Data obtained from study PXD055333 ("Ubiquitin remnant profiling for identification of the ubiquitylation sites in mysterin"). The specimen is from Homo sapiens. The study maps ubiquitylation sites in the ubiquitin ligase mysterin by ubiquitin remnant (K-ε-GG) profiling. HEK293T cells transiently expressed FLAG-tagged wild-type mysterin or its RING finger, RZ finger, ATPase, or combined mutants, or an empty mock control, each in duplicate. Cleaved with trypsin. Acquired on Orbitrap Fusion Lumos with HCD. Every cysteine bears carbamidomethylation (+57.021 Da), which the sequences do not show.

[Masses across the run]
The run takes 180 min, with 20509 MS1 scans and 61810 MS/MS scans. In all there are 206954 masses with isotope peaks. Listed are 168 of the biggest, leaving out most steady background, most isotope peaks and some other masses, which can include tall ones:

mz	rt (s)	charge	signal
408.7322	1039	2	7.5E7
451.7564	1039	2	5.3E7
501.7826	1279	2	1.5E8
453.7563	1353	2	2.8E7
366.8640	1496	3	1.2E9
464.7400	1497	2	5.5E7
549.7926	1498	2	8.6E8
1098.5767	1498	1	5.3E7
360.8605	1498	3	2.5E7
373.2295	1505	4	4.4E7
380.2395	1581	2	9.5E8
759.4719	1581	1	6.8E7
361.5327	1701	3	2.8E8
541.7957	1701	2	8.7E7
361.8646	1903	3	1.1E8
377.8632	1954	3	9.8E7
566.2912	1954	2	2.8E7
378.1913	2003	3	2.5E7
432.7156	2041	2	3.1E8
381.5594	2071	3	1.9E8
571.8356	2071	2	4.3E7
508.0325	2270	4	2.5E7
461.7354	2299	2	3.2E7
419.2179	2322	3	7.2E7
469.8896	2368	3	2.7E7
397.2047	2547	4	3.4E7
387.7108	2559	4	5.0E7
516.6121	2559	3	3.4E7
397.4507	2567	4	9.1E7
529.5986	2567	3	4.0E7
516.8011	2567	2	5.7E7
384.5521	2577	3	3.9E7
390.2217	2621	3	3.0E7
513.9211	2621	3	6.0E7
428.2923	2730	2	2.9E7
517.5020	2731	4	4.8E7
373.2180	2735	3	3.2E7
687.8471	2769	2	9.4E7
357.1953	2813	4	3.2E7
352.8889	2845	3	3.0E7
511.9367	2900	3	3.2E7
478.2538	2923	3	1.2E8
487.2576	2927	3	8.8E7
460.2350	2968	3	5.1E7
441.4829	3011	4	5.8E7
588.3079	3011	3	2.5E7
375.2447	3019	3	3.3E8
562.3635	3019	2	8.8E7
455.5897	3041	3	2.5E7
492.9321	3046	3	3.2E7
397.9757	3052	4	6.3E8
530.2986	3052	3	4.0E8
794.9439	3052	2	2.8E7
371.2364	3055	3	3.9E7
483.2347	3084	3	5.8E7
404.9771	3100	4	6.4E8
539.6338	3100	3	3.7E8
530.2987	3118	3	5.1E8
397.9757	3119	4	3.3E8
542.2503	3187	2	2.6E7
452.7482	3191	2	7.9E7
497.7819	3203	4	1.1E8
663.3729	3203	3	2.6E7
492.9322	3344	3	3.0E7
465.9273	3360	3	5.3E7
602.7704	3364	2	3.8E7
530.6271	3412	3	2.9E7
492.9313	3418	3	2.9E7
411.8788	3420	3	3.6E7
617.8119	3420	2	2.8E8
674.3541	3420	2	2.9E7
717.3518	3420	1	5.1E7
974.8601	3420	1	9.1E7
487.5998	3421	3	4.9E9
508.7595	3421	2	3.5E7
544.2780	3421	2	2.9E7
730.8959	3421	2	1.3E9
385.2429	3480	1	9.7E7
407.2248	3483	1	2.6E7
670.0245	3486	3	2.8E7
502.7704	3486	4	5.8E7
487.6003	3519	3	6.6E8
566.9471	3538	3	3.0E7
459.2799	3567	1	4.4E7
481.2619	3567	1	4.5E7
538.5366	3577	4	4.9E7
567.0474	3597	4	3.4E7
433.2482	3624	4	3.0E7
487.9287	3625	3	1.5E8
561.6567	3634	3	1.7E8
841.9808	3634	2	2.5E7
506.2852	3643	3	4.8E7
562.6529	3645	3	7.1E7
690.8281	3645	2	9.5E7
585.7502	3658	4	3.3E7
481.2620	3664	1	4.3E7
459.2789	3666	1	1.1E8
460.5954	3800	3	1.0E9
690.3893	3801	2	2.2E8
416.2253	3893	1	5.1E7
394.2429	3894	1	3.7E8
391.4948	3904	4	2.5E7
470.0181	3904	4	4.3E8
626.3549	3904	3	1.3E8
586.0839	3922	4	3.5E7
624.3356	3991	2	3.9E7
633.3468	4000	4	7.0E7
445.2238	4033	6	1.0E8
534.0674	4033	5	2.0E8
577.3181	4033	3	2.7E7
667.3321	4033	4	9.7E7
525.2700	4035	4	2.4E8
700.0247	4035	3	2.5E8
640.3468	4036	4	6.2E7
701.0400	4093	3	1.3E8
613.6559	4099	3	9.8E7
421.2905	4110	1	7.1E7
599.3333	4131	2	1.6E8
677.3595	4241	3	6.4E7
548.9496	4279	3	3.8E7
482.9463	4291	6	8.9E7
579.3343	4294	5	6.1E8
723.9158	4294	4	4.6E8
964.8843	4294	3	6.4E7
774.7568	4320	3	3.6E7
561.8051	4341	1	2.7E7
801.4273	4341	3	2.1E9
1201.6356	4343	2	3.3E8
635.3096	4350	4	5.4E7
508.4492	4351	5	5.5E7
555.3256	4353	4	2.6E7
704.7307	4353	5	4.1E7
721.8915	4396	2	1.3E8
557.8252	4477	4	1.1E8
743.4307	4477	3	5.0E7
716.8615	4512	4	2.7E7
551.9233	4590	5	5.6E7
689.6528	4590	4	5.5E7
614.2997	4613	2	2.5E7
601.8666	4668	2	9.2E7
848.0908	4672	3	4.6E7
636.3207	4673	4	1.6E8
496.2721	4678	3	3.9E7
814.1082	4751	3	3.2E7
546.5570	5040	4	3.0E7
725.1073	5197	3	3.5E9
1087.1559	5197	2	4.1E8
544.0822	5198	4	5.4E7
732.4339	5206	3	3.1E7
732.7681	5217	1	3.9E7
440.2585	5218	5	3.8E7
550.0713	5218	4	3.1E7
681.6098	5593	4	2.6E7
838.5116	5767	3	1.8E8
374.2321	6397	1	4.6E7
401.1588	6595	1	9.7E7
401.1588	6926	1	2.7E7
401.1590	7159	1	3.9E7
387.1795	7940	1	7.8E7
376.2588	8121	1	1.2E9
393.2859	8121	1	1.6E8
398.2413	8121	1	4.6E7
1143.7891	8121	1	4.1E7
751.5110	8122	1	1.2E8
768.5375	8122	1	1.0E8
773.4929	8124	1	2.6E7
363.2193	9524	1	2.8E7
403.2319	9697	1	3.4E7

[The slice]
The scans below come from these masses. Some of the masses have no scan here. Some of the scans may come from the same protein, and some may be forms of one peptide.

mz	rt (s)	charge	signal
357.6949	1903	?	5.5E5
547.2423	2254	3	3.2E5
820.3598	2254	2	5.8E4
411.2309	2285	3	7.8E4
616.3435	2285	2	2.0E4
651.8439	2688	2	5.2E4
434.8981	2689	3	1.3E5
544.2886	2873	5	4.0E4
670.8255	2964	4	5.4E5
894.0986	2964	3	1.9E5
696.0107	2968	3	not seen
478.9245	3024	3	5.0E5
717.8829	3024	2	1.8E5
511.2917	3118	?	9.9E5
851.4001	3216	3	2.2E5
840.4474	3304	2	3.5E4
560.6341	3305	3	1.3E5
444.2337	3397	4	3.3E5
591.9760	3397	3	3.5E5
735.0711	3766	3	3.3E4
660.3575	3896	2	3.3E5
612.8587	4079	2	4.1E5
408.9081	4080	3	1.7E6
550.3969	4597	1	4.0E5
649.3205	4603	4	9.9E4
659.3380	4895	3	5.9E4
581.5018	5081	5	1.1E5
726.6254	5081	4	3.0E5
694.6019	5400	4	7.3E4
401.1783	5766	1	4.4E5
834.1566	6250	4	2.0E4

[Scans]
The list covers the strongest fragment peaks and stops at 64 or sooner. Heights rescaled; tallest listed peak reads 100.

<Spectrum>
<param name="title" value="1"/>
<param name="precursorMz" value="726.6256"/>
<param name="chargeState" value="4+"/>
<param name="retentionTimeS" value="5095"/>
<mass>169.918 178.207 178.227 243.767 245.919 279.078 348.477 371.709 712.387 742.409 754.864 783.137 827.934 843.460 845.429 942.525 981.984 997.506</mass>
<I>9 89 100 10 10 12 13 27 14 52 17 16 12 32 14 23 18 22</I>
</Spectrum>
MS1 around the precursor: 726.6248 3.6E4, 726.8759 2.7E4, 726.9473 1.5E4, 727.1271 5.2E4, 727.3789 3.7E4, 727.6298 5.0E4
Proposed peptide: K[GG]QDEWIKFDDDKVSIVTPEDILR
Confidence in the match: very weak, 35%
Other contenders: KQDEWIKFDDDK[GG]VSIVTPEDILR - very weak, 15%; KQDEWIK[GG]FDDDKVSIVTPEDILR - very weak, 10%; something else - weak, 40%
Positional isomers that this scan does not fully resolve.
Protein: Ubiquitin carboxyl-terminal hydrolase 14 (USP14, P54578), if the peptide is right
Ions assigned (best match): 371.709 y6²⁺; 742.409 y6; 843.460 y7; 942.525 y8

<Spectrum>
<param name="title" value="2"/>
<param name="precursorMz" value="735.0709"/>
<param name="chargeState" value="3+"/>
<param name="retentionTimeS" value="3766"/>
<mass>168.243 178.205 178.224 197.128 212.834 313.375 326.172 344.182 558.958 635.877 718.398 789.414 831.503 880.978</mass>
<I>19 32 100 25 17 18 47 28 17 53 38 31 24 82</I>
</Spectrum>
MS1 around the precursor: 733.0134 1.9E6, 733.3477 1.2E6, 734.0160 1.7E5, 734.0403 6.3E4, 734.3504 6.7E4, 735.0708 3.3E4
Proposed peptide: LTEVPVEPVLTVHPESK[GG]SK
Confidence in the match: weak, 55%
Other contenders: something else - weak, 45%
Protein: Pinin (PNN, Q9H307), if the peptide is right
Ions assigned: 197.128 b2-H2O; 326.172 b3-H2O; 344.182 b3; 718.398 y12²⁺; 789.414 y6; 880.978 y15²⁺

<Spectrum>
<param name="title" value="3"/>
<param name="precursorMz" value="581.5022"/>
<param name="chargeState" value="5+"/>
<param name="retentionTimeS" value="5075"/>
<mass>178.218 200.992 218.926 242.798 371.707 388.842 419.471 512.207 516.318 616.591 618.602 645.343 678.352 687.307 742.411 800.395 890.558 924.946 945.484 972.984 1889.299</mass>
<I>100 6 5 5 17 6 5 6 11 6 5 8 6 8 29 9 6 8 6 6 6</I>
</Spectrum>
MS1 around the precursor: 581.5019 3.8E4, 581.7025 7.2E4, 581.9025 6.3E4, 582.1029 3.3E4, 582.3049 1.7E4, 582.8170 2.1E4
Proposed peptide: KQDEWIKFDDDK[GG]VSIVTPEDILR
Confidence in the match: very weak, 30%
Other contenders: KQDEWIK[GG]FDDDKVSIVTPEDILR - very weak, 30%; something else - weak, 40%
Positional isomers that this scan does not fully resolve.
Protein: Ubiquitin carboxyl-terminal hydrolase 14 (USP14, P54578), if the peptide is right
Ions assigned (best match): 371.707 y6²⁺; 516.318 y4; 687.307 b5; 742.411 y6; 800.395 b6; 924.946 b14²⁺; 972.984 b15-NH3²⁺

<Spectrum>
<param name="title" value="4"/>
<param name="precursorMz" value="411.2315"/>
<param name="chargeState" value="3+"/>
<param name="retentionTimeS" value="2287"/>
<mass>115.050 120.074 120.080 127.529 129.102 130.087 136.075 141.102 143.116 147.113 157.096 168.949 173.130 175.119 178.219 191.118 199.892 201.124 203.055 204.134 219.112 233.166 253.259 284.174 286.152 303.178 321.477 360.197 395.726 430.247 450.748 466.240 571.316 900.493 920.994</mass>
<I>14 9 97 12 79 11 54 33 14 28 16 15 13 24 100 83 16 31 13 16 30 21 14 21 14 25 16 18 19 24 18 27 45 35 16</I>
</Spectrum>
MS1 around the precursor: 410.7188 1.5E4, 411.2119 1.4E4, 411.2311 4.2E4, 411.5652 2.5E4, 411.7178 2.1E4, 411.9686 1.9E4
Proposed peptide: AFISK[GG]VSTHK
Confidence in the match: very strong, 99%
Protein: Protein ecdysoneless homolog (ECD, O95905)
Ions assigned: 120.080 imm F; 129.102 y1-H2O; 130.087 y1-NH3; 147.113 y1; 191.118 a2; 219.112 b2; 284.174 y2; 450.748 y7²⁺; 466.240 b8-NH3²⁺; 571.316 y5; 900.493 y7

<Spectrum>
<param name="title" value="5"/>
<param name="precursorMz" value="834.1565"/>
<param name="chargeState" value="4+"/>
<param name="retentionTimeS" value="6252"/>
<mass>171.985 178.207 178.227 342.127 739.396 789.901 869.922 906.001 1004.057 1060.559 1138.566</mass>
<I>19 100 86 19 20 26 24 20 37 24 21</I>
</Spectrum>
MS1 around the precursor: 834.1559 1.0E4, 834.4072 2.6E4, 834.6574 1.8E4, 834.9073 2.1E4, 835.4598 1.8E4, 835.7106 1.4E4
Proposed peptide: DVKFPLMLDMYELCTPELQEK[GG]MVSFR
Confidence in the match: weak, 60%
Other contenders: something else - weak, 40%
Protein: Ubiquitin carboxyl-terminal hydrolase 14 (USP14, P54578), if the peptide is right
Ions assigned: 789.901 y12²⁺; 869.922 y13²⁺; 1138.566 y8

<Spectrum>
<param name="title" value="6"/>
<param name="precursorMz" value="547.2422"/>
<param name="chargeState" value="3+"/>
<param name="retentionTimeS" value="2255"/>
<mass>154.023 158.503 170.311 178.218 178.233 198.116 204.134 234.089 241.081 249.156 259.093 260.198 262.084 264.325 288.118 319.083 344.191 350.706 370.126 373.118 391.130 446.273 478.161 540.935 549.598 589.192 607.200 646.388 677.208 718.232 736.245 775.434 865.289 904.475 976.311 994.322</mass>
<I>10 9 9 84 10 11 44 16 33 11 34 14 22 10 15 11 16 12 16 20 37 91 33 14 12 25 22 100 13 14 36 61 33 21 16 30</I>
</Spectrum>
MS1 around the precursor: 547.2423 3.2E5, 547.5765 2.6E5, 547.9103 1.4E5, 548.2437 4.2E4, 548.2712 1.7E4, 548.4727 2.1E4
Proposed peptide: CTESEEEEVTK[GG]GK
Confidence in the match: very strong, 99%
Protein: Ubiquitin carboxyl-terminal hydrolase 14 (USP14, P54578)
Ions assigned: 204.134 y2; 234.089 a2; 241.081 internal-EE-H2O; 259.093 internal-EE; 262.084 b2; 344.191 internal-TK[GG]; 373.118 b3-H2O; 391.130 b3; 446.273 y3; 478.161 b4; 589.192 b5-H2O; 607.200 b5; 646.388 y5; 718.232 b6-H2O; 736.245 b6; 775.434 y6; 865.289 b7; 904.475 y7; 976.311 b8-H2O; 994.322 b8

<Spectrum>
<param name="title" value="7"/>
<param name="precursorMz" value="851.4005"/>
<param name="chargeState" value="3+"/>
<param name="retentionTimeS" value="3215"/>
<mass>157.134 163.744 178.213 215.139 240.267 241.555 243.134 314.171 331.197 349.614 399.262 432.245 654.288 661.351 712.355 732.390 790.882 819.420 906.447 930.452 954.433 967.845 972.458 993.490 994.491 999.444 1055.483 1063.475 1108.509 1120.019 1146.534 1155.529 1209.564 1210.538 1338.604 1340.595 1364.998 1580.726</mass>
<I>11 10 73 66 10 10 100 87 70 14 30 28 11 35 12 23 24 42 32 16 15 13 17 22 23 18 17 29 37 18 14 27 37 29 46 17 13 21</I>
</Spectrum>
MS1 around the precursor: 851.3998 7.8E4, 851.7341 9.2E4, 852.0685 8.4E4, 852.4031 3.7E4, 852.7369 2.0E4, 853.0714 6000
Proposed peptide: LEAIEDDSVK[GG]ETDSSSASAATPSK
Confidence in the match: very strong, 99%
Protein: Ubiquitin carboxyl-terminal hydrolase 14 (USP14, P54578)
Ions assigned: 215.139 a2; 243.134 b2; 314.171 b3; 331.197 y3; 432.245 y4; 661.351 y7; 732.390 y8; 790.882 y15²⁺; 819.420 y9; 906.447 y10; 954.433 b9-H2O; 972.458 b9; 993.490 y11; 994.491 y11 M+1; 1063.475 y20²⁺; 1108.509 y12; 1120.019 y21²⁺; 1146.534 y22-H2O²⁺; 1155.529 y22²⁺; 1209.564 y13; 1338.604 y14; 1580.726 y15

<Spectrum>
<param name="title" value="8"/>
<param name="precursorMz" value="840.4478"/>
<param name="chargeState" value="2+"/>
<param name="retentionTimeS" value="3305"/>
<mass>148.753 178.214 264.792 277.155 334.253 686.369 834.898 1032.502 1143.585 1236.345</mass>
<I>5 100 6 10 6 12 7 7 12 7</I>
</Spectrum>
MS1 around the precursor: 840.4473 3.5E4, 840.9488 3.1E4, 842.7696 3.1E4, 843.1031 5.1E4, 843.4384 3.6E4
Proposed peptide: YLLFSK[GG]QPSQAQR
Confidence in the match: strong, 90%
Protein: Tetratricopeptide repeat protein 19, mitochondrial (TTC19, Q6DKK2)
Ions assigned: 277.155 b2; 686.369 y6; 1143.585 y9

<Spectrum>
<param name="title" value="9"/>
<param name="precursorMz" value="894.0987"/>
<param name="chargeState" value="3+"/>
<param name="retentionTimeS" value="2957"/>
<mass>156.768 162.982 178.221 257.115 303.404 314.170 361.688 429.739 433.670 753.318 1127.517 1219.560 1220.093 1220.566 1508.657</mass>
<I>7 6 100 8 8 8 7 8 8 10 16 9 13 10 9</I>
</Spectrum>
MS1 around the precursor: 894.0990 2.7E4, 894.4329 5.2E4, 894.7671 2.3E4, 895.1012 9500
Proposed peptide: LEAIEDDSVKETDSSSASAATPSK[GG]K
Confidence in the match: very weak, 30%
Other contenders: LEAIEDDSVK[GG]ETDSSSASAATPSKK - very weak, 25%; something else - weak, 45%
Positional isomers that this scan does not fully resolve.
Protein: Ubiquitin carboxyl-terminal hydrolase 14 (USP14, P54578), if the peptide is right
Ions assigned (best match): 314.170 b3; 1127.517 y21²⁺; 1219.560 y23²⁺

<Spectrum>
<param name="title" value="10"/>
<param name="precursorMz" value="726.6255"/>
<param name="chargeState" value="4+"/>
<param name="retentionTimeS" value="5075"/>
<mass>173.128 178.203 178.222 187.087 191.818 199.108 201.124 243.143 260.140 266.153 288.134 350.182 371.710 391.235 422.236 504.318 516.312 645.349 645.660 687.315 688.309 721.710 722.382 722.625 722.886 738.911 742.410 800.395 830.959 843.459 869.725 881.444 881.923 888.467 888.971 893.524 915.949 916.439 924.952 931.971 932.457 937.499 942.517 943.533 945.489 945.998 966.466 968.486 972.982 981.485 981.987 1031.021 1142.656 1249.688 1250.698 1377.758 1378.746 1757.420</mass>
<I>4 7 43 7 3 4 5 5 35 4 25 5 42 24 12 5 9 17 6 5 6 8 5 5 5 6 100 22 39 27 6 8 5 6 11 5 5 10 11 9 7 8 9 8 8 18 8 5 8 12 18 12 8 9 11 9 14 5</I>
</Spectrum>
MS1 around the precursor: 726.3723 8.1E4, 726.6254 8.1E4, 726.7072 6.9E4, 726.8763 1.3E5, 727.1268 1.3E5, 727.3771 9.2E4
Proposed peptide: KQDEWIKFDDDK[GG]VSIVTPEDILR
Confidence in the match: weak, 60%
Other contenders: KQDEWIK[GG]FDDDKVSIVTPEDILR - very weak, 30%
Positional isomers that this scan does not fully resolve.
Protein: Ubiquitin carboxyl-terminal hydrolase 14 (USP14, P54578)
Ions assigned (best match): 173.128 internal-SI-CO; 199.108 internal-TP; 201.124 internal-SI; 371.710 y6²⁺; 422.236 y7²⁺; 516.312 y4; 645.349 y5; 687.315 b5; 722.382 prec-NH3⁴⁺; 742.410 y6; 800.395 b6; 843.459 y7; 915.949 b14-H2O²⁺; 916.439 b14-NH3²⁺; 924.952 b14²⁺; 942.517 y8; 972.982 b15-NH3²⁺; 981.485 b15²⁺; 981.987 b15²⁺ M+1; 1031.021 b16²⁺; 1142.656 y10

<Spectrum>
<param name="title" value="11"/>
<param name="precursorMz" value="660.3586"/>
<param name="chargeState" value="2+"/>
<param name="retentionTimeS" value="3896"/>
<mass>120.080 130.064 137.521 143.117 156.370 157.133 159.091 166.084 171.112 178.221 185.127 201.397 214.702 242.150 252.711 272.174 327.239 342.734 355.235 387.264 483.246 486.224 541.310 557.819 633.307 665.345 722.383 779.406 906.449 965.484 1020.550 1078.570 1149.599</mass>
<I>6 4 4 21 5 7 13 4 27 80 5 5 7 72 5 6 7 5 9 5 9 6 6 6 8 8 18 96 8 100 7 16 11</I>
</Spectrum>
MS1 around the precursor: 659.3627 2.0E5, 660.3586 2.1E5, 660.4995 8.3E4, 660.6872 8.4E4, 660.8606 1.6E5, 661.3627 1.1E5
Proposed peptide: GIALWGGEK[GG]FK
Confidence in the match: moderate, 75%
Other contenders: GIALWGGEKFK[GG] - very weak, 20%
Positional isomers that this scan does not fully resolve.
Protein: Eukaryotic translation initiation factor 3 subunit B (EIF3B, P55884)
Ions assigned (best match): 120.080 imm F; 143.117 a2; 157.133 internal-IA-CO; 159.091 imm W; 171.112 b2; 185.127 internal-IA; 242.150 b3; 327.239 a4; 355.235 b4; 483.246 y7²⁺; 541.310 b5; 722.383 y5; 779.406 y6; 965.484 y7; 1078.570 y8; 1149.599 y9

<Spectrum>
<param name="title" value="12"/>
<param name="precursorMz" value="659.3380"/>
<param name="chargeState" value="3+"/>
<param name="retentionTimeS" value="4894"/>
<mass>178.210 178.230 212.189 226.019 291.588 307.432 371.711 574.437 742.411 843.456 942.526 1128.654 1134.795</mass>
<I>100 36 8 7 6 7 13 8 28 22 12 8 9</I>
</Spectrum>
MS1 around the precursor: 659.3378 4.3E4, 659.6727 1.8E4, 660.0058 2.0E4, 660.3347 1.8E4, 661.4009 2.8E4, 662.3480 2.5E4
Proposed peptide: FDDDK[GG]VSIVTPEDILR
Confidence in the match: weak, 60%
Other contenders: something else - weak, 40%
Protein: Ubiquitin carboxyl-terminal hydrolase 14 (USP14, P54578), if the peptide is right
Ions assigned: 371.711 y6²⁺; 742.411 y6; 843.456 y7; 942.526 y8

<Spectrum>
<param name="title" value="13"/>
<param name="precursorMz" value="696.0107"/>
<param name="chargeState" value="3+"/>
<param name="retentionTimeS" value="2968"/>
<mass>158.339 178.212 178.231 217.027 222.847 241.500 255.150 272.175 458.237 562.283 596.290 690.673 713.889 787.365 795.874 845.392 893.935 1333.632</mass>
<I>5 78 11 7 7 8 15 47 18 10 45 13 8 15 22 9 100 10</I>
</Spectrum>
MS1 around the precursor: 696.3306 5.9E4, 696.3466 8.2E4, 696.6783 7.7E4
Proposed peptide: WLPVQESSTDDK[GG]KPGER
Confidence in the match: weak, 45%
Other contenders: WLPVQESSTDDKK[GG]PGER - weak, 45%
Positional isomers that this scan does not fully resolve.
Protein: Signal peptidase complex subunit 1 (SPCS1, Q9Y6A9)
Ions assigned (best match): 272.175 a2; 458.237 y4; 596.290 y15³⁺; 787.365 y13-NH3²⁺; 795.874 y13²⁺; 893.935 y15²⁺; 1333.632 y11

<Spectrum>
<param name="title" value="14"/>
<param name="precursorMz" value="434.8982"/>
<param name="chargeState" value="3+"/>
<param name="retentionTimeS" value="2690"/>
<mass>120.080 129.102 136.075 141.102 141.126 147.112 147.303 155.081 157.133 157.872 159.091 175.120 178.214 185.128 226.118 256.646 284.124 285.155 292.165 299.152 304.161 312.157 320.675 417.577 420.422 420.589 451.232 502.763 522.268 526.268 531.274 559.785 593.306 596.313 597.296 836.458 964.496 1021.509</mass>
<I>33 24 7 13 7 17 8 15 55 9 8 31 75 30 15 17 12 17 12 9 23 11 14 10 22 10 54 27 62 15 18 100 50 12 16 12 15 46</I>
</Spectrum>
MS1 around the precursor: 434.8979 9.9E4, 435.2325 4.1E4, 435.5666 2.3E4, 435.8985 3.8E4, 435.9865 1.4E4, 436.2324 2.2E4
Proposed peptide: LAPGEK[GG]AAFER
Confidence in the match: very strong, 99%
Protein: Zinc finger HIT domain-containing protein 2 (ZNHIT2, Q9UHR6)
Ions assigned: 120.080 imm F; 155.081 internal-PG; 157.133 a2; 175.120 y1; 185.128 b2; 226.118 y3²⁺; 284.124 internal-PGE; 304.161 y2; 451.232 y3; 522.268 y4; 559.785 y9²⁺; 593.306 y5; 964.496 y7; 1021.509 y8

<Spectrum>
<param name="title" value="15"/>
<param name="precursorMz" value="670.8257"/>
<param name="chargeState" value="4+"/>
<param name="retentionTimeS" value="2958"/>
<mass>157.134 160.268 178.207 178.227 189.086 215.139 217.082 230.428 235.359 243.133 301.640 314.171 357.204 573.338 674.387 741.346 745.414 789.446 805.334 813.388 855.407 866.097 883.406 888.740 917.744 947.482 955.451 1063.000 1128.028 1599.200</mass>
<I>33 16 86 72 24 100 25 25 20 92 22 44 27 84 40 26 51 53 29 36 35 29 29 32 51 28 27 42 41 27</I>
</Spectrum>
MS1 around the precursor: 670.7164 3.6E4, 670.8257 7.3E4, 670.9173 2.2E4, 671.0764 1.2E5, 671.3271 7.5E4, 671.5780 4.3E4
Proposed peptide: LEAIEDDSVKETDSSSASAATPSK[GG]K
Confidence in the match: moderate, 80%
Other contenders: LEAIEDDSVKETDSSSASAATPSKK[GG] - very weak, 10%
Positional isomers that this scan does not fully resolve.
Protein: Ubiquitin carboxyl-terminal hydrolase 14 (USP14, P54578)
Ions assigned (best match): 215.139 a2; 243.133 b2; 314.171 b3; 573.338 y4; 674.387 y5; 745.414 y6; 813.388 y23³⁺; 1063.000 y20²⁺

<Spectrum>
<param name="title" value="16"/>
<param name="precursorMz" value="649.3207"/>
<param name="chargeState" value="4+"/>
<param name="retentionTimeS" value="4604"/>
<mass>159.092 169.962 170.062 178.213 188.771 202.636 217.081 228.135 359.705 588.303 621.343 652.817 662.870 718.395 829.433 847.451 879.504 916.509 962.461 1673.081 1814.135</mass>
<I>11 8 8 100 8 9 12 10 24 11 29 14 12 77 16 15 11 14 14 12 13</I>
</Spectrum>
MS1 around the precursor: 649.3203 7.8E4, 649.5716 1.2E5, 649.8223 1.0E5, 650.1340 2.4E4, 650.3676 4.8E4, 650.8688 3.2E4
Proposed peptide: WGK[GG]EKFEGVELNTDEPPMVFK
Confidence in the match: weak, 45%
Other contenders: WGKEK[GG]FEGVELNTDEPPMVFK - weak, 45%
Positional isomers that this scan does not fully resolve.
Protein: Ubiquitin carboxyl-terminal hydrolase 14 (USP14, P54578)
Ions assigned (best match): 159.092 imm W; 217.081 internal-TD; 228.135 internal-LN; 359.705 y6²⁺; 588.303 b9²⁺; 621.343 y5; 652.817 b10²⁺; 718.395 y6; 829.433 y7-H2O; 847.451 y7; 962.461 y8

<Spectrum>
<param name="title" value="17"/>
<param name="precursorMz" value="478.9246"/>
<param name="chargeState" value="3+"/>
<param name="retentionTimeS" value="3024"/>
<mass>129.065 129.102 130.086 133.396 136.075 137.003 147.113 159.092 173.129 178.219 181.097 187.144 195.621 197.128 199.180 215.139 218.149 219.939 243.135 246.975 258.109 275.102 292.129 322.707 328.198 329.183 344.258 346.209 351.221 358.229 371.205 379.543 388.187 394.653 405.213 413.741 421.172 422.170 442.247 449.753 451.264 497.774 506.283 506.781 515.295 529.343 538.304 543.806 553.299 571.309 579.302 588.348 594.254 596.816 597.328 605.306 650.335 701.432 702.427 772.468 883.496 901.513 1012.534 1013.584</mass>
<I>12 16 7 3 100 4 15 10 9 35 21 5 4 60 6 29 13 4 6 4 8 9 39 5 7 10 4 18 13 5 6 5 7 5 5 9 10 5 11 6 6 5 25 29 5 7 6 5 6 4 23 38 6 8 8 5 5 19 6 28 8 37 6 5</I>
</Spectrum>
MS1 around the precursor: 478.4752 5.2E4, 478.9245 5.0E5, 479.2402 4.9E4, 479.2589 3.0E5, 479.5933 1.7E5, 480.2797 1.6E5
Proposed peptide: EIYQEALK[GG]QAK
Confidence in the match: very strong, 99%
Protein: Tetratricopeptide repeat protein 19, mitochondrial (TTC19, Q6DKK2)
Ions assigned: 129.102 y1-H2O; 130.086 y1-NH3; 136.075 imm Y; 147.113 y1; 215.139 a2; 218.149 y2; 243.135 b2; 258.109 internal-QE; 292.129 internal-YQ; 328.198 y3-H2O; 329.183 y3-NH3; 346.209 y3; 351.221 y5²⁺; 371.205 internal-K[GG]Q; 388.187 b3-H2O; 405.213 internal-IYQ; 421.172 internal-YQE; 442.247 y7-H2O²⁺; 451.264 y7²⁺; 506.283 y8-H2O²⁺; 506.781 y8-NH3²⁺; 515.295 y8²⁺; 571.309 y4-NH3; 588.348 y4; 596.816 y9²⁺; 701.432 y5; 772.468 y6; 883.496 y7-H2O; 901.513 y7; 1012.534 y8-NH3

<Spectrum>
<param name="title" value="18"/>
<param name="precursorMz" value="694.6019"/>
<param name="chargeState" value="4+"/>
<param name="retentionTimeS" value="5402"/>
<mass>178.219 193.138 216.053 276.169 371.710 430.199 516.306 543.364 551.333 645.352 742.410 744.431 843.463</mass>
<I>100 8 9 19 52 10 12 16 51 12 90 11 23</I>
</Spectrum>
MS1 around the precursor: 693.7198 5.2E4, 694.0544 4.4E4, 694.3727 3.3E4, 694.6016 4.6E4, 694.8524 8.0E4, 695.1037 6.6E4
Proposed peptide: QDEWIKFDDDK[GG]VSIVTPEDILR
Confidence in the match: very weak, 30%
Other contenders: QDEWIK[GG]FDDDKVSIVTPEDILR - very weak, 30%; something else - weak, 40%
Positional isomers that this scan does not fully resolve.
Protein: Ubiquitin carboxyl-terminal hydrolase 14 (USP14, P54578), if the peptide is right
Ions assigned (best match): 276.169 internal-KF; 371.710 y6²⁺; 516.306 y4; 645.352 y5; 742.410 y6; 843.463 y7

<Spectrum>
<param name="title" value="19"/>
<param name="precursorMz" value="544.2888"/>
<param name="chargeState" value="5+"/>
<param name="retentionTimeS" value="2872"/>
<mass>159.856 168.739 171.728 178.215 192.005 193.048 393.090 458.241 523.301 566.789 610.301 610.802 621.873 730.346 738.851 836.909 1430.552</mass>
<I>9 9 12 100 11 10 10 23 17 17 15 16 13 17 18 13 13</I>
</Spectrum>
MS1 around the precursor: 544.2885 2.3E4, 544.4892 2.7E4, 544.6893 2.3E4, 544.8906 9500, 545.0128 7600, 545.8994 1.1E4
Proposed peptide: RHPLK[GG]WLPVQESSTDDKKPGER
Confidence in the match: weak, 60%
Other contenders: something else - weak, 40%
Protein: Signal peptidase complex subunit 1 (SPCS1, Q9Y6A9), if the peptide is right
Ions assigned: 458.241 y4; 523.301 b7²⁺; 566.789 y10²⁺; 610.301 y11²⁺; 610.802 y11²⁺ M+1; 730.346 y13-NH3²⁺; 738.851 y13²⁺; 836.909 y15²⁺

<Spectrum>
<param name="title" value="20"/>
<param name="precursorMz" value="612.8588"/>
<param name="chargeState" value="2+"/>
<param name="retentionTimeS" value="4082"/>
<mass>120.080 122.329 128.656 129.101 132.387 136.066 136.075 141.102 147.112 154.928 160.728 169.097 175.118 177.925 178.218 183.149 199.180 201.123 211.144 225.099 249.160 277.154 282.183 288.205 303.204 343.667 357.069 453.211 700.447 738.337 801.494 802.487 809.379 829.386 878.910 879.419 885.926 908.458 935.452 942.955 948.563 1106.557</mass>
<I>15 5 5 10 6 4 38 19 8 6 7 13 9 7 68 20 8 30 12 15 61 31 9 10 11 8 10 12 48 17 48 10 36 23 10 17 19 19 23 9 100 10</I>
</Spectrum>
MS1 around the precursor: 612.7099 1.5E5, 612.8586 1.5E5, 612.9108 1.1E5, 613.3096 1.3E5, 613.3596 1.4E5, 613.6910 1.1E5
Proposed peptide: YLFTGLK[GG]LR
Confidence in the match: very strong, 99%
Protein: Ubiquitin carboxyl-terminal hydrolase 14 (USP14, P54578)
Ions assigned: 120.080 imm F; 136.075 imm Y; 175.118 y1; 249.160 a2; 277.154 b2; 288.205 y2; 700.447 y5; 801.494 y6; 948.563 y7

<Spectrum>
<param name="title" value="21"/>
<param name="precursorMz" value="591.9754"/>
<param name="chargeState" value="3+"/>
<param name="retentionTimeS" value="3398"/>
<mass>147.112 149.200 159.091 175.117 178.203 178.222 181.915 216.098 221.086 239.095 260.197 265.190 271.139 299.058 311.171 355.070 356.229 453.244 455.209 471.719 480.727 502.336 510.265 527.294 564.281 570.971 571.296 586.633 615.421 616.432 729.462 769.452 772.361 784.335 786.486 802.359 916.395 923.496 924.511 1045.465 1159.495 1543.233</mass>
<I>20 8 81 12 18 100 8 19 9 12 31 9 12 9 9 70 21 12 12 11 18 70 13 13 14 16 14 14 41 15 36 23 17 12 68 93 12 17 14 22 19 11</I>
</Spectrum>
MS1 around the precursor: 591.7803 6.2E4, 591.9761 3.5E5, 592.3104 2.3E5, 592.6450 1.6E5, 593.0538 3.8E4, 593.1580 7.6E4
Proposed peptide: GGTLKDDDWGNIK[GG]IK
Confidence in the match: very strong, 99%
Protein: Ubiquitin carboxyl-terminal hydrolase 14 (USP14, P54578)
Ions assigned: 147.112 y1; 159.091 imm W; 216.098 b3; 260.197 y2; 311.171 b4-H2O; 356.229 internal-IK[GG]; 502.336 y3; 527.294 internal-GNIK[GG]; 615.421 y4; 729.462 y5; 769.452 y6-NH3; 786.486 y6; 802.359 b8; 1045.465 b10; 1159.495 b11

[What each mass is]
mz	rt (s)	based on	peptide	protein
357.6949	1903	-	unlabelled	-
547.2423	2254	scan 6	CTESEEEEVTK[GG]GK	USP14
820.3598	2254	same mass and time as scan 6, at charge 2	CTESEEEEVTK[GG]GK	USP14
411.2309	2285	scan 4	AFISK[GG]VSTHK	ECD
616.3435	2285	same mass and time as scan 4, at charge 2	AFISK[GG]VSTHK	ECD
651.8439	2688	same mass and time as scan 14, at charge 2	LAPGEK[GG]AAFER	ZNHIT2
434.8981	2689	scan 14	LAPGEK[GG]AAFER	ZNHIT2
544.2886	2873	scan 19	RHPLK[GG]WLPVQESSTDDKKPGER (uncertain)	SPCS1, if the peptide is right
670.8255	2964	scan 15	LEAIEDDSVKETDSSSASAATPSK[GG]K (site uncertain)	USP14
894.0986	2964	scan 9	LEAIEDDSVKETDSSSASAATPSK[GG]K (only a guess)	USP14, if the peptide is right
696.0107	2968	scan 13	WLPVQESSTDDK[GG]KPGER (site uncertain)	SPCS1
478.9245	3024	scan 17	EIYQEALK[GG]QAK	TTC19
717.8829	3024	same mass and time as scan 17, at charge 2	EIYQEALK[GG]QAK	TTC19
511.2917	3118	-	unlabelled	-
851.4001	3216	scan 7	LEAIEDDSVK[GG]ETDSSSASAATPSK	USP14
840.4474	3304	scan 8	YLLFSK[GG]QPSQAQR	TTC19
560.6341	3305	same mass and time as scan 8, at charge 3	YLLFSK[GG]QPSQAQR	TTC19
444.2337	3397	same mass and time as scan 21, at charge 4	GGTLKDDDWGNIK[GG]IK	USP14
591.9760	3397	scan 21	GGTLKDDDWGNIK[GG]IK	USP14
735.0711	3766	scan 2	LTEVPVEPVLTVHPESK[GG]SK (uncertain)	PNN, if the peptide is right
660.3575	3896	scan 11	GIALWGGEK[GG]FK (site uncertain)	EIF3B
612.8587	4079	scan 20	YLFTGLK[GG]LR	USP14
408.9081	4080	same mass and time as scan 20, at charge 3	YLFTGLK[GG]LR	USP14
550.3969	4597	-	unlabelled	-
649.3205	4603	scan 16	WGK[GG]EKFEGVELNTDEPPMVFK (site uncertain)	USP14
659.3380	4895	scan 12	FDDDK[GG]VSIVTPEDILR (uncertain)	USP14, if the peptide is right
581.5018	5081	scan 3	KQDEWIKFDDDK[GG]VSIVTPEDILR (only a guess)	USP14, if the peptide is right
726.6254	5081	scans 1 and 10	KQDEWIKFDDDK[GG]VSIVTPEDILR (site uncertain)	USP14
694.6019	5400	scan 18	QDEWIKFDDDK[GG]VSIVTPEDILR (only a guess)	USP14, if the peptide is right
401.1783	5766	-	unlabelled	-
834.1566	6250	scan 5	DVKFPLMLDMYELCTPELQEK[GG]MVSFR (uncertain)	USP14, if the peptide is right

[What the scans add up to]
- Scans 6, 7, 10, 15, 16, 20 and 21: 7 peptides of Ubiquitin carboxyl-terminal hydrolase 14 (USP14, P54578). These scans cover residues 10-30, 50-64, 215-239, 257-269, 285-293 and 443-465 of its 494 residues. Scans 1, 3, 5, 9, 12 and 18 may belong here too.
- Scans 8 and 17: 2 peptides of Tetratricopeptide repeat protein 19, mitochondrial (TTC19, Q6DKK2). These scans cover residues 246-258 and 339-349 of its 380 residues.